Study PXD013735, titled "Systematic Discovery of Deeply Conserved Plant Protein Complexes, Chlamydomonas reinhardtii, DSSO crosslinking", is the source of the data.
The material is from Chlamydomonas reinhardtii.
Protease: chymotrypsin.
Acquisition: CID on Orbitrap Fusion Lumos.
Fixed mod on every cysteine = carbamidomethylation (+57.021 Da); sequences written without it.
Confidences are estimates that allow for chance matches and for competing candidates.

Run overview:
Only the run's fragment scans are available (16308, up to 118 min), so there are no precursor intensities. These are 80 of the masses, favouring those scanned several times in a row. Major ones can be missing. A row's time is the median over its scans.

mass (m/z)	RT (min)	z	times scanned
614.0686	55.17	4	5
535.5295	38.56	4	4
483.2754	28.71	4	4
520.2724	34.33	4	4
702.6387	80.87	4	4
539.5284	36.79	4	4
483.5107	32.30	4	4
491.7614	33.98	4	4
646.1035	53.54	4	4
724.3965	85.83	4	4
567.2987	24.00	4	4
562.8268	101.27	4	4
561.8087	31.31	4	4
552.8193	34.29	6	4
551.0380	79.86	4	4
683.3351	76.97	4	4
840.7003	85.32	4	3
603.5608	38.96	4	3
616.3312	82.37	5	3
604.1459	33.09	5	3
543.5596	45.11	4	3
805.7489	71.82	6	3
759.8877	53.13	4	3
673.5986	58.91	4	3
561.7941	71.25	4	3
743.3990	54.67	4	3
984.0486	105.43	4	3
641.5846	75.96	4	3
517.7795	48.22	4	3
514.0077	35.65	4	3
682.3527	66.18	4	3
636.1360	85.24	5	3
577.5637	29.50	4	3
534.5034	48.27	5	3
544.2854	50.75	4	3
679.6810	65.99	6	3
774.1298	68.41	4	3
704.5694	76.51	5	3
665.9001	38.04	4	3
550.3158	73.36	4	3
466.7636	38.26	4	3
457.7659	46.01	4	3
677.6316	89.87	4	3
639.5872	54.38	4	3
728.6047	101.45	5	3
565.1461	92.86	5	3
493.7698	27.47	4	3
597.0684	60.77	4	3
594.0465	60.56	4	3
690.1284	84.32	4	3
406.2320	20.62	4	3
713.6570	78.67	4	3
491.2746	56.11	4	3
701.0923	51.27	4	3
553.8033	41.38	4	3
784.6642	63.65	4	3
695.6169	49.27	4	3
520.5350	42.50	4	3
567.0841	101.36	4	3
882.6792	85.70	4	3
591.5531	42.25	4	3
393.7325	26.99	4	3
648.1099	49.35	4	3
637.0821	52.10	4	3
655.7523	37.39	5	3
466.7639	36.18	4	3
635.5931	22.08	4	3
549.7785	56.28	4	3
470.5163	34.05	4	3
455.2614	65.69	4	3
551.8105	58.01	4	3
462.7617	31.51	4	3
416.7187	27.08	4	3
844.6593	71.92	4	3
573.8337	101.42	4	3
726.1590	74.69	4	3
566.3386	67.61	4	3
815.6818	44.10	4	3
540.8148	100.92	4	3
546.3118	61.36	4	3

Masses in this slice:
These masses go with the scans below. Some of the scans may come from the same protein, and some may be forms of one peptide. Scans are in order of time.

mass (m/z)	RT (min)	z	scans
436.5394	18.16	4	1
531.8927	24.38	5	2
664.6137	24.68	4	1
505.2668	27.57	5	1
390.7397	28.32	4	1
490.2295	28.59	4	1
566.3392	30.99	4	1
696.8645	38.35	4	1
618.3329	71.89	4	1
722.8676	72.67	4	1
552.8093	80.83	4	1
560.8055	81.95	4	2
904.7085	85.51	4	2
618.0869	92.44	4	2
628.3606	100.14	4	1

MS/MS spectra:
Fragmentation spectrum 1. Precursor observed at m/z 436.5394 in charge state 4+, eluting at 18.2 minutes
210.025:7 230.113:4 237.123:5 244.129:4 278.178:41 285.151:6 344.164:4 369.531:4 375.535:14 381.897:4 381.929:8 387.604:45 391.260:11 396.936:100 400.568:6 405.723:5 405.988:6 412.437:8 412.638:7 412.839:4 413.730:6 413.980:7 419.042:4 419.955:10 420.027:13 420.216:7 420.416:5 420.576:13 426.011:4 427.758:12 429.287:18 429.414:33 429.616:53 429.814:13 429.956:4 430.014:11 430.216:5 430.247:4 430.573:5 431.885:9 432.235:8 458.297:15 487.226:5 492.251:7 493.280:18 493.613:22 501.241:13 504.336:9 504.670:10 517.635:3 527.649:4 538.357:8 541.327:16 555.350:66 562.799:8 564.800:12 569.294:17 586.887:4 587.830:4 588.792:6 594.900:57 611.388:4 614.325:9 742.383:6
Explained peaks: y5^2 at 278.178; y7^2 at 391.260; b10^3 at 396.936; b11^3 at 429.287; y4 at 458.297; b13^3 at 504.336; b13^3 M+1 at 504.670; b9^2 at 538.357; y5 at 555.350; b10^2 at 594.900
Assignment: KRNKPIKPLIPPKTL [85%]
From: Small ribosomal subunit protein bS18c (rps18, O20032)

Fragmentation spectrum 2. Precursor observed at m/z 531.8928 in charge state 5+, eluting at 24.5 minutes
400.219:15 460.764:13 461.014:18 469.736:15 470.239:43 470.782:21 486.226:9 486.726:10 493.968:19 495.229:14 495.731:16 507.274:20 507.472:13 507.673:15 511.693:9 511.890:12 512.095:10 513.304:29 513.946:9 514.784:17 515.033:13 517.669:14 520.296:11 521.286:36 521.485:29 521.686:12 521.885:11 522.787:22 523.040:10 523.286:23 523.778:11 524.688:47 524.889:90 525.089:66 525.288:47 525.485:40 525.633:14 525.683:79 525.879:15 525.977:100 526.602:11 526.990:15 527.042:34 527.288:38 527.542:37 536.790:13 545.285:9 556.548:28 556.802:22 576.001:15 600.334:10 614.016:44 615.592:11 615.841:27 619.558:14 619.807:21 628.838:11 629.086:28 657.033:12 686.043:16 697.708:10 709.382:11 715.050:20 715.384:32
Explained peaks: b4 at 400.219; y13^3 at 493.968; b5 at 513.304; y14^3 at 526.990; y15^3 at 576.001; b6 at 600.334; y16^3 at 614.016; y17^3 at 657.033; y18^3 at 686.043; y19^3 at 715.050; y19^3 M+1 at 715.384
Assignment: KAEAISSENM[+15.9949]VLNEKGEKVPLPKK [90%]
From: ATP synthase subunit beta, mitochondrial (ATP2, P38482)

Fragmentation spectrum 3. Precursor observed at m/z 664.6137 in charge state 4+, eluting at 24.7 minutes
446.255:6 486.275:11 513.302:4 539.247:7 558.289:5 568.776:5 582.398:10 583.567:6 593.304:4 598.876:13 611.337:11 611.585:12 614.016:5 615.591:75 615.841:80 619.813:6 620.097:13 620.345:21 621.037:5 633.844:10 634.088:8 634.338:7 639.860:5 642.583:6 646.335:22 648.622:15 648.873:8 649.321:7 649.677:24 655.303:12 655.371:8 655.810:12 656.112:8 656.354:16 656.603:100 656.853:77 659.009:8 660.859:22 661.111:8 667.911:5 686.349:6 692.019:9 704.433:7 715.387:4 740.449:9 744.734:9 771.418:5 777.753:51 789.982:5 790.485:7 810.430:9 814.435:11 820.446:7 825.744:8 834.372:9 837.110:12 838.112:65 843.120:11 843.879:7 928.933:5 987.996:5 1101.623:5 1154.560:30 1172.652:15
Explained peaks: b5 at 513.302; b10^2 at 539.247; y5 at 582.398; y16^3 at 614.016; b19^3 at 692.019; y13^2 at 740.449; y14^2 at 789.982; y14^2 M+1 at 790.485; b23^3 at 837.110; y23^3 at 843.120; b18^2 at 987.996
Assignment: KAEAISSENM[+15.9949]VLNEKGEKVPLPKK [90%]
From: ATP synthase subunit beta, mitochondrial (ATP2, P38482)

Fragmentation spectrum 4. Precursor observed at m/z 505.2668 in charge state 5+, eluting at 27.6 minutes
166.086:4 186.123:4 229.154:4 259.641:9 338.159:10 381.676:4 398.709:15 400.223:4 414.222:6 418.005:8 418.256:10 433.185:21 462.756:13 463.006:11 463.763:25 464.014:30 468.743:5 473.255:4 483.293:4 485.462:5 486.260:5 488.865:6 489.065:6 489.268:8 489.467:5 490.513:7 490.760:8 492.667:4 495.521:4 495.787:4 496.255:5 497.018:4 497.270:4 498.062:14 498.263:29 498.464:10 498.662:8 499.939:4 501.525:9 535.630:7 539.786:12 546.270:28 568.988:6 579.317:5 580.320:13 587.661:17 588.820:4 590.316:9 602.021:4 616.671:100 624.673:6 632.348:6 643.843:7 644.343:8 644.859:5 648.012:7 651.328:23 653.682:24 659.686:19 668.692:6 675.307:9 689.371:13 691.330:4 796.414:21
Explained peaks: b5^2 at 338.159; b6^2 at 381.676; b3 at 433.185; y14^3 at 535.630; y9^2 at 539.786; b4 at 546.270; y16^3 at 587.661; y17^3 at 616.671; y18^3 at 659.686; b5 at 675.307
Assignment: REM[+15.9949]IESGVIKLGDKRGESKCTL [90%]
From: ATP synthase subunit beta, mitochondrial (ATP2, P38482)

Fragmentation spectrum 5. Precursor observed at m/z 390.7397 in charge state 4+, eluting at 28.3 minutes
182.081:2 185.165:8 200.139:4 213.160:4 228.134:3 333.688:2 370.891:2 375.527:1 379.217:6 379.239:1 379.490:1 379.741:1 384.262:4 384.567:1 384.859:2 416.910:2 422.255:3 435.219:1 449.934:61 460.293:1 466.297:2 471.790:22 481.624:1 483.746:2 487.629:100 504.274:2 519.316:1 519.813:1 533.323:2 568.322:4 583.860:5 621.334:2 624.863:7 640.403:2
Explained peaks: y1 at 182.081; a2 at 185.165; b2 at 213.160; y9^3 at 379.217; y10^3 at 416.910; y11^3 at 449.934; b12^3 at 460.293; y12^3 at 487.629; y8^2 at 504.274; y9^2 at 568.322; y10^2 at 624.863
Assignment: VIVLKEKPEKTLY [99%]
From: Small ribosomal subunit protein bS18c (rps18, O20032)

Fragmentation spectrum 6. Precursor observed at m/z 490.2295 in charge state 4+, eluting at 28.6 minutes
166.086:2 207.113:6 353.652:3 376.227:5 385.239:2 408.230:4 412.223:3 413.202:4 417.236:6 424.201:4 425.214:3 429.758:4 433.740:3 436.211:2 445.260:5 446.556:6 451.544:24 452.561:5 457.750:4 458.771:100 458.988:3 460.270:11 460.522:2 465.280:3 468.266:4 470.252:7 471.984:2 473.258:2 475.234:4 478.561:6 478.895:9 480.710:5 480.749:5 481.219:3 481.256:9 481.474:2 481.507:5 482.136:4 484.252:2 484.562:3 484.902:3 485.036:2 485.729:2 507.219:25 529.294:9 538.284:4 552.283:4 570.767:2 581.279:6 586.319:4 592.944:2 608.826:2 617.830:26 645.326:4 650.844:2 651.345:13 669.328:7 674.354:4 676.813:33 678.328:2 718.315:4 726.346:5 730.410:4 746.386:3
Explained peaks: b10^3 at 413.202; int. VSTH at 425.214; y14^4 at 436.211; b11^3 at 451.544; b12^3 at 484.562; precursor-H2O^4 at 485.729; y4 at 507.219; y14^3 at 581.279; b15^3 at 592.944; b11^2 at 676.813; b12^2 at 726.346
Assignment: TDHERDRVLDDVSTHY [90%]
From: Mitochondrial NADH:ubiquinone oxidoreductase 29 kDa subunit (Q6QIV6)

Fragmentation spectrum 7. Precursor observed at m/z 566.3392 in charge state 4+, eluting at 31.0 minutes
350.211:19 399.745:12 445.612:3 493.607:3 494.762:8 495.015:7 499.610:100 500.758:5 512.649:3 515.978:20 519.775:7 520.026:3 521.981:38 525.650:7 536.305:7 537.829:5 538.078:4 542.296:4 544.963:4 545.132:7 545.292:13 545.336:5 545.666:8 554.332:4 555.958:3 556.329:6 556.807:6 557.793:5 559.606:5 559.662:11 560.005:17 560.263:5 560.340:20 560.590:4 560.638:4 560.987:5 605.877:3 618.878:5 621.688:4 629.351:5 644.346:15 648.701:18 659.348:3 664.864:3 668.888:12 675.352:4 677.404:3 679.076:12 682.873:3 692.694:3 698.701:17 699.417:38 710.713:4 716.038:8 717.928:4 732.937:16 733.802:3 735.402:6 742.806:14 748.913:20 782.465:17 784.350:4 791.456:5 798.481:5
Explained peaks: y7^2 at 350.211; y8^2 at 399.745; b15^3 at 521.981; b16^3 at 554.332; b13^2 at 668.888; b20^3 at 677.404; y7 at 699.417; b14^2 at 732.937; b15^2 at 782.465; y8 at 798.481
Assignment: VRGQKVVNTGSPIKVPVGRGTL [60%]
From: ATP synthase subunit beta, mitochondrial (ATP2, P38482), if the peptide is right

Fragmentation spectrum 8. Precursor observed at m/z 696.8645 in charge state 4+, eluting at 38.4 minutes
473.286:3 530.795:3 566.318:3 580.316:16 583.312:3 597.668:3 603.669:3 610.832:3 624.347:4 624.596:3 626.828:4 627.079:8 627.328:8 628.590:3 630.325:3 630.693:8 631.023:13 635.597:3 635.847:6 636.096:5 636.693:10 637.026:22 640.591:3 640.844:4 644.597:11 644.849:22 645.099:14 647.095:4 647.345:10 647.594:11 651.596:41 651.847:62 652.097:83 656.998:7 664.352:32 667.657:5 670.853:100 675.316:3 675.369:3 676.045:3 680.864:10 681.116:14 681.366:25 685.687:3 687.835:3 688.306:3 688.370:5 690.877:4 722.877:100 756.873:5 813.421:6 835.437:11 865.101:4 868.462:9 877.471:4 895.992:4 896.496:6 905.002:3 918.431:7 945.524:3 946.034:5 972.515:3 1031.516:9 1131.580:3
Explained peaks: b10^2 at 580.316; y11^2 at 670.853; b5 at 675.316; precursor-CH4SO^4 at 680.864; precursor-CH4SO^4 M+1 at 681.116; precursor-CH4SO^4 M+2 at 681.366; b13^2 at 722.877; y13^2 at 756.873; y14^2 at 813.421; b22^3 at 835.437; b23^3 at 868.462; y15^2 at 877.471; b8 at 918.431; b9 at 1031.516
Assignment: REM[+15.9949]IESGVIKLGDKRGESKCTLVY [90%]
From: ATP synthase subunit beta, mitochondrial (ATP2, P38482)

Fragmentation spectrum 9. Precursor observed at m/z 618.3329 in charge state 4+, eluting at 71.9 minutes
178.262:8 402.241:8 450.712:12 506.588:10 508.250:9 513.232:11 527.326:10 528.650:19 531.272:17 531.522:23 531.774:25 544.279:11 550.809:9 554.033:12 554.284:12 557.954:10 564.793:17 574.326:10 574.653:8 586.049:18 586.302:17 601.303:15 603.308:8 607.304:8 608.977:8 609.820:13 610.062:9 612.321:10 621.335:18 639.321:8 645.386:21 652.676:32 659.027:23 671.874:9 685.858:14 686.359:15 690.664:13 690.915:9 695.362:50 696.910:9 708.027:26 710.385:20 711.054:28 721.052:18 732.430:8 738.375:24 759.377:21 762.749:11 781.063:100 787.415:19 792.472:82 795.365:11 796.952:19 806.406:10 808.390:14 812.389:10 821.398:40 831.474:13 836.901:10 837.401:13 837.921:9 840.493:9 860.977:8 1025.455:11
Explained peaks: y14^3 at 506.588; y10^2 at 508.250; y15^3 at 544.279; b12^2 at 550.809; y11^2 at 564.793; y12^2 at 621.335; b14^2 at 671.874; y13^2 at 685.858; y13^2 M+1 at 686.359; y20^3 at 710.385; y14^2 at 759.377; b10 at 840.493
Assignment: GGAGVGKTVLIM[+15.9949]ELIN[+0.9840]NVAKAHGGF [30%]; alternatively GGAGVGKTVLIM[+15.9949]ELINN[+0.9840]VAKAHGGF [30%]
The peaks do not settle the modification site.
From: ATP synthase subunit beta, mitochondrial (ATP2, P38482), if the peptide is right

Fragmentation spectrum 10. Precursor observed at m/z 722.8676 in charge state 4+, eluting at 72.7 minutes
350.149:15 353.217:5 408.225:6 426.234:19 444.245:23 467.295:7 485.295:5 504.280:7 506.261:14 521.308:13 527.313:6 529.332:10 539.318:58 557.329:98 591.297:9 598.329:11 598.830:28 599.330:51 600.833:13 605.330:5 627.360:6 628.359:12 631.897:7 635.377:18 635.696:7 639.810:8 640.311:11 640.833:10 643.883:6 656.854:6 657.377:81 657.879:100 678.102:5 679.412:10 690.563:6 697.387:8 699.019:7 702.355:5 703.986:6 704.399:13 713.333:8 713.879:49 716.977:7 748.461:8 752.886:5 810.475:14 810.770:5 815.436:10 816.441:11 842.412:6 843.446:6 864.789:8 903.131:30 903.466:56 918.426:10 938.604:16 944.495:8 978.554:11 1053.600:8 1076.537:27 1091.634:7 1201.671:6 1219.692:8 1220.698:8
Explained peaks: b26^3 at 864.789; b27^3 at 903.131; b27^3 M+1 at 903.466; y18^2 at 918.426
Assignment: LLADVVVTEIPEKEKAPAPAAGGGDYDY [60%]
From: Uncharacterized protein (CHLRE_07g339150v5, A8ITH8), if the peptide is right

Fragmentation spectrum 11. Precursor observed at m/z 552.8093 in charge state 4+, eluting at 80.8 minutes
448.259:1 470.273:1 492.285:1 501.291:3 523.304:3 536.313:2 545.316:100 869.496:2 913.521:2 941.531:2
Explained peaks: nothing assigned
Assignment: GGAGVGKTVLIM[+15.9949]ELINNVAKAH [60%]
From: ATP synthase subunit beta, mitochondrial (ATP2, P38482), if the peptide is right

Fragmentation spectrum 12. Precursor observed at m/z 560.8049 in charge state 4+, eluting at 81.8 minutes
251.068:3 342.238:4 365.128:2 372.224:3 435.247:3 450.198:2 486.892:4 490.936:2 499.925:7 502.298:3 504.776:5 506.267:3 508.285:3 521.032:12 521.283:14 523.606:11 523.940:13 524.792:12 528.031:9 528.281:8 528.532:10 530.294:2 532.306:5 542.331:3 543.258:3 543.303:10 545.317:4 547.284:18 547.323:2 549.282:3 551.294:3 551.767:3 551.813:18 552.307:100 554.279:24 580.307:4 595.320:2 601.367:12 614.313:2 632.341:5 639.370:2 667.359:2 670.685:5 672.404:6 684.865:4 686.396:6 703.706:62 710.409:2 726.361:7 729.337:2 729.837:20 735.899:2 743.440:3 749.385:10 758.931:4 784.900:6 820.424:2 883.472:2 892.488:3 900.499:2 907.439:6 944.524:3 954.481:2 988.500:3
Explained peaks: y7^2 at 372.224; b14^3 at 499.925; y4 at 502.298; b15^3 at 523.606; b15^3 M+1 at 523.940; b16^3 at 547.284; b17^3 at 580.307; y5 at 601.367; b18^3 at 632.341; b19^3 at 670.685; y6 at 672.404; b13^2 at 684.865; b20^3 at 703.706; y7 at 743.440; b14^2 at 749.385; b15^2 at 784.900; b16^2 at 820.424
Assignment: AALREDAERTAAIEAAVRDVL [90%]
From: Uncharacterized protein (CHLRE_07g314650v5, A8I670)

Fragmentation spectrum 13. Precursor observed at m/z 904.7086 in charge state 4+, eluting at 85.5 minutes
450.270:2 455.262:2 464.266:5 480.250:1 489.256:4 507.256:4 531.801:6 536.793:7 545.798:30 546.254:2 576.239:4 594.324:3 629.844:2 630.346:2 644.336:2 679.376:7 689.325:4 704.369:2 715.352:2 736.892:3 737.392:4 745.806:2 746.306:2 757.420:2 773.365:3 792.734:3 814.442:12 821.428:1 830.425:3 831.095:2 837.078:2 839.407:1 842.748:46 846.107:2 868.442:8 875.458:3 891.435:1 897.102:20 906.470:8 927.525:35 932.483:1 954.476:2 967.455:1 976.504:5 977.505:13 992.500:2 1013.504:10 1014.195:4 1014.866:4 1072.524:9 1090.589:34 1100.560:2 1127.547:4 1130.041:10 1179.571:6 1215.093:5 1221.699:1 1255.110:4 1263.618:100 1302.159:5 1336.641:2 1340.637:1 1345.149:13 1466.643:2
Explained peaks: b9-H2O^2 at 455.262; b9^2 at 464.266; y9^2 at 507.256; b10-H2O^2 at 536.793; b10^2 at 545.798; y5 at 576.239; b11^2 at 594.324; b12^2 at 629.844; b12^2 M+1 at 630.346; b6 at 644.336; b13^2 at 679.376; y6 at 689.325; y19^3 at 715.352; b14^2 at 736.892; b14^2 M+1 at 737.392; b7 at 757.420; b22^3 at 792.734; b8 at 814.442; b23^3 at 830.425; y23^3 at 842.748; b24^3 at 868.442; y24^3 at 897.102; b9 at 927.525; y17^2 at 967.455; b27^3 at 976.504; y9 at 1013.504; b28^3 at 1014.195; y19^2 at 1072.524; b10 at 1090.589; y10 at 1127.547; y20^2 at 1130.041; y21^2 at 1179.571; y22^2 at 1215.093; y23-NH3^2 at 1255.110; y23^2 at 1263.618; b24^2 at 1302.159; y24-NH3^2 at 1336.641; y24^2 at 1345.149
Assignment: SRSIAELGIYPAVDPLDSTSRM[+15.9949]LNPNIIGAEHY [90%]
From: ATP synthase subunit beta, mitochondrial (ATP2, P38482)

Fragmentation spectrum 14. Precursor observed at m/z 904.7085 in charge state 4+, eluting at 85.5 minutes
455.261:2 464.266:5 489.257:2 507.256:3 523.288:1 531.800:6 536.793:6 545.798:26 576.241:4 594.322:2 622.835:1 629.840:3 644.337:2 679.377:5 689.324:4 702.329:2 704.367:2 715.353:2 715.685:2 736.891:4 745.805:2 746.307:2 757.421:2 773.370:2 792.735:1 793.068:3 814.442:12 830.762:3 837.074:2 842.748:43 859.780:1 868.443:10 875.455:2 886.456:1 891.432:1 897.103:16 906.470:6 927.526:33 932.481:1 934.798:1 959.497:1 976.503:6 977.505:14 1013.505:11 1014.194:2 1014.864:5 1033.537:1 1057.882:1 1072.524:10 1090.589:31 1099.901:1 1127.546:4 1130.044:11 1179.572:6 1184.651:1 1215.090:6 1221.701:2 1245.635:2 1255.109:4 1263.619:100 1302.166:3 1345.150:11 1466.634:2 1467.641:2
Same precursor as scan 13 and at about the same time. The peaks in common include that scan's y19^3, y20^2, y21^2, y22^2, y23^2, y23^3, y24^2 and y24^3.
Explained peaks: b9-H2O^2 at 455.261; b9^2 at 464.266; y9^2 at 507.256; b10-H2O^2 at 536.793; b10^2 at 545.798; y5 at 576.241; b11^2 at 594.322; b12^2 at 629.840; b6 at 644.337; b13^2 at 679.377; y6 at 689.324; y19^3 at 715.353; y19^3 M+1 at 715.685; b14^2 at 736.891; b7 at 757.421; b22^3 at 792.735; b22^3 M+1 at 793.068; b8 at 814.442; y23^3 at 842.748; b24^3 at 868.443; y24^3 at 897.103; b9 at 927.526; y25^3 at 934.798; b27^3 at 976.503; y9 at 1013.505; b28^3 at 1014.194; y19^2 at 1072.524; b10 at 1090.589; b31^3 at 1099.901; y10 at 1127.546; y20^2 at 1130.044; y21^2 at 1179.572; y22^2 at 1215.090; y23-NH3^2 at 1255.109; y23^2 at 1263.619; b24^2 at 1302.166; y24^2 at 1345.150
Assignment: SRSIAELGIYPAVDPLDSTSRM[+15.9949]LNPNIIGAEHY [90%]
From: ATP synthase subunit beta, mitochondrial (ATP2, P38482)

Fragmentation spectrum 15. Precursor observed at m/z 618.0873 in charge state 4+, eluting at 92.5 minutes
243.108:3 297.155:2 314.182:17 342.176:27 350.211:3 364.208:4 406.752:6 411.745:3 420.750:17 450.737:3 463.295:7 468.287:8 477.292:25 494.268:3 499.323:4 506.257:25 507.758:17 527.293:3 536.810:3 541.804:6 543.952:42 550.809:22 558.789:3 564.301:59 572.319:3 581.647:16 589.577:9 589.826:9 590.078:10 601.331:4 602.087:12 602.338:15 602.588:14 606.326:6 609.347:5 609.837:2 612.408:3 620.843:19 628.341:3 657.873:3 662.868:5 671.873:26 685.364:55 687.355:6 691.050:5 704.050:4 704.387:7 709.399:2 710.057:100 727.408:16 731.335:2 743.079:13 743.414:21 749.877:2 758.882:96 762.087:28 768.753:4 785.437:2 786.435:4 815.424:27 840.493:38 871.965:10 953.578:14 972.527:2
Explained peaks: b4 at 243.108; a5 at 314.182; b5 at 342.176; b9^2 at 364.208; b10-H2O^2 at 411.745; b10^2 at 420.750; y9^2 at 450.737; b11-H2O^2 at 468.287; b11^2 at 477.292; y14^3 at 506.257; y10^2 at 507.758; b7 at 527.293; b12-H2O^2 at 541.804; y15^3 at 543.952; b12^2 at 550.809; y11^2 at 564.301; y16^3 at 581.647; y23^4 at 589.577; y23^4 M+1 at 589.826; y23^4 M+2 at 590.078; precursor-CH4SO^4 at 602.087; precursor-CH4SO^4 M+1 at 602.338; precursor-CH4SO^4 M+2 at 602.588; b13-H2O^2 at 606.326; y12^2 at 620.843; b8 at 628.341; b14-H2O^2 at 662.868; b14^2 at 671.873; y13^2 at 685.364; y7 at 687.355; y19^3 at 691.050; b9-H2O at 709.399; y20^3 at 710.057; b9 at 727.408; y21^3 at 743.079; y21^3 M+1 at 743.414; y14-H2O^2 at 749.877; y14^2 at 758.882; y22^3 at 762.087; b24^3 at 768.753; b16^2 at 785.437; y15^2 at 815.424; b10 at 840.493; y16^2 at 871.965; b11 at 953.578
Assignment: GGAGVGKTVLIM[+15.9949]ELINNVAKAHGGF [99%]
From: ATP synthase subunit beta, mitochondrial (ATP2, P38482)

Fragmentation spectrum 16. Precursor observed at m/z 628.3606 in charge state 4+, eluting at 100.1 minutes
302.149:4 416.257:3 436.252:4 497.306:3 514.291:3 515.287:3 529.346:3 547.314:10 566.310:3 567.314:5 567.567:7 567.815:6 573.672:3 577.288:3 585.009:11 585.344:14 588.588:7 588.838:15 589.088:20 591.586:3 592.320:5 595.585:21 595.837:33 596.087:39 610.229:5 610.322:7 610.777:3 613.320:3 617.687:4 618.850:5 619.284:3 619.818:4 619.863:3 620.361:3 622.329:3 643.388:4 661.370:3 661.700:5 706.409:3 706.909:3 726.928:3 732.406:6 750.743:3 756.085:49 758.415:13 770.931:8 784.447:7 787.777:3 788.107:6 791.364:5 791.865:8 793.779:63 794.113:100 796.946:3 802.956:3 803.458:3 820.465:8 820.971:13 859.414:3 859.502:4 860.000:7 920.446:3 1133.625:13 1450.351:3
Explained peaks: y8^2 at 436.252; b9^2 at 514.291; y5 at 529.346; b15^3 at 547.314; b16^3 at 585.009; b16^3 M+1 at 585.344; y6 at 643.388; b18^3 at 661.370; b18^3 M+1 at 661.700; b13^2 at 706.409; b13^2 M+1 at 706.909; b20^3 at 732.406; b21^3 at 756.085; y7 at 758.415; b14^2 at 770.931; b22^3 at 793.779; b22^3 M+1 at 794.113; b15^2 at 820.465; b15^2 M+1 at 820.971; b21^2 at 1133.625
Assignment: INKDVTDLKTIAVEVLDNGRAIL [90%]
From: Pherophorin-C3 protein (CHLRE_06g278162v5, Q3HTK4)

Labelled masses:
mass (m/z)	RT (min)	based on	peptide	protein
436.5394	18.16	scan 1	KRNKPIKPLIPPKTL	rps18
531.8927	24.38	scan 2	KAEAISSENM[+15.9949]VLNEKGEKVPLPKK	ATP2
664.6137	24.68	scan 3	KAEAISSENM[+15.9949]VLNEKGEKVPLPKK	ATP2
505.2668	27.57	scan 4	REM[+15.9949]IESGVIKLGDKRGESKCTL	ATP2
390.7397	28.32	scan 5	VIVLKEKPEKTLY	rps18
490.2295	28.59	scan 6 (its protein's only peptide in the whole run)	TDHERDRVLDDVSTHY	Mitochondrial NADH:ubiquinone oxidoreductase 29 kDa subunit (Q6QIV6) (rests on one peptide)
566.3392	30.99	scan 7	VRGQKVVNTGSPIKVPVGRGTL (uncertain)	ATP2, if the peptide is right
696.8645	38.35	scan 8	REM[+15.9949]IESGVIKLGDKRGESKCTLVY	ATP2
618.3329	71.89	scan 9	GGAGVGKTVLIM[+15.9949]ELIN[+0.9840]NVAKAHGGF (only a guess)	ATP2, if the peptide is right
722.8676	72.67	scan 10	LLADVVVTEIPEKEKAPAPAAGGGDYDY (uncertain)	Uncharacterized protein (A8ITH8), if the peptide is right
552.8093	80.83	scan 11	GGAGVGKTVLIM[+15.9949]ELINNVAKAH (uncertain)	ATP2, if the peptide is right
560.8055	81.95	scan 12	AALREDAERTAAIEAAVRDVL	Uncharacterized protein (A8I670)
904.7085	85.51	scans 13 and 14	SRSIAELGIYPAVDPLDSTSRM[+15.9949]LNPNIIGAEHY	ATP2
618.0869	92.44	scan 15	GGAGVGKTVLIM[+15.9949]ELINNVAKAHGGF	ATP2
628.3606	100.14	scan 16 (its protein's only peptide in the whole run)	INKDVTDLKTIAVEVLDNGRAIL	Pherophorin-C3 protein (Q3HTK4) (rests on one peptide)

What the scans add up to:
- Scans 1 and 5: 2 peptides of Small ribosomal subunit protein bS18c (rps18, O20032). These scans cover residues 47-74 of its 137 residues.
- Scans 2, 3, 4, 8, 13, 14 and 15: 5 peptides of ATP synthase subunit beta, mitochondrial (ATP2, P38482). These scans cover residues 183-207, 225-248, 365-397 and 551-574 of its 574 residues. Scans 7, 9 and 11 may belong here too.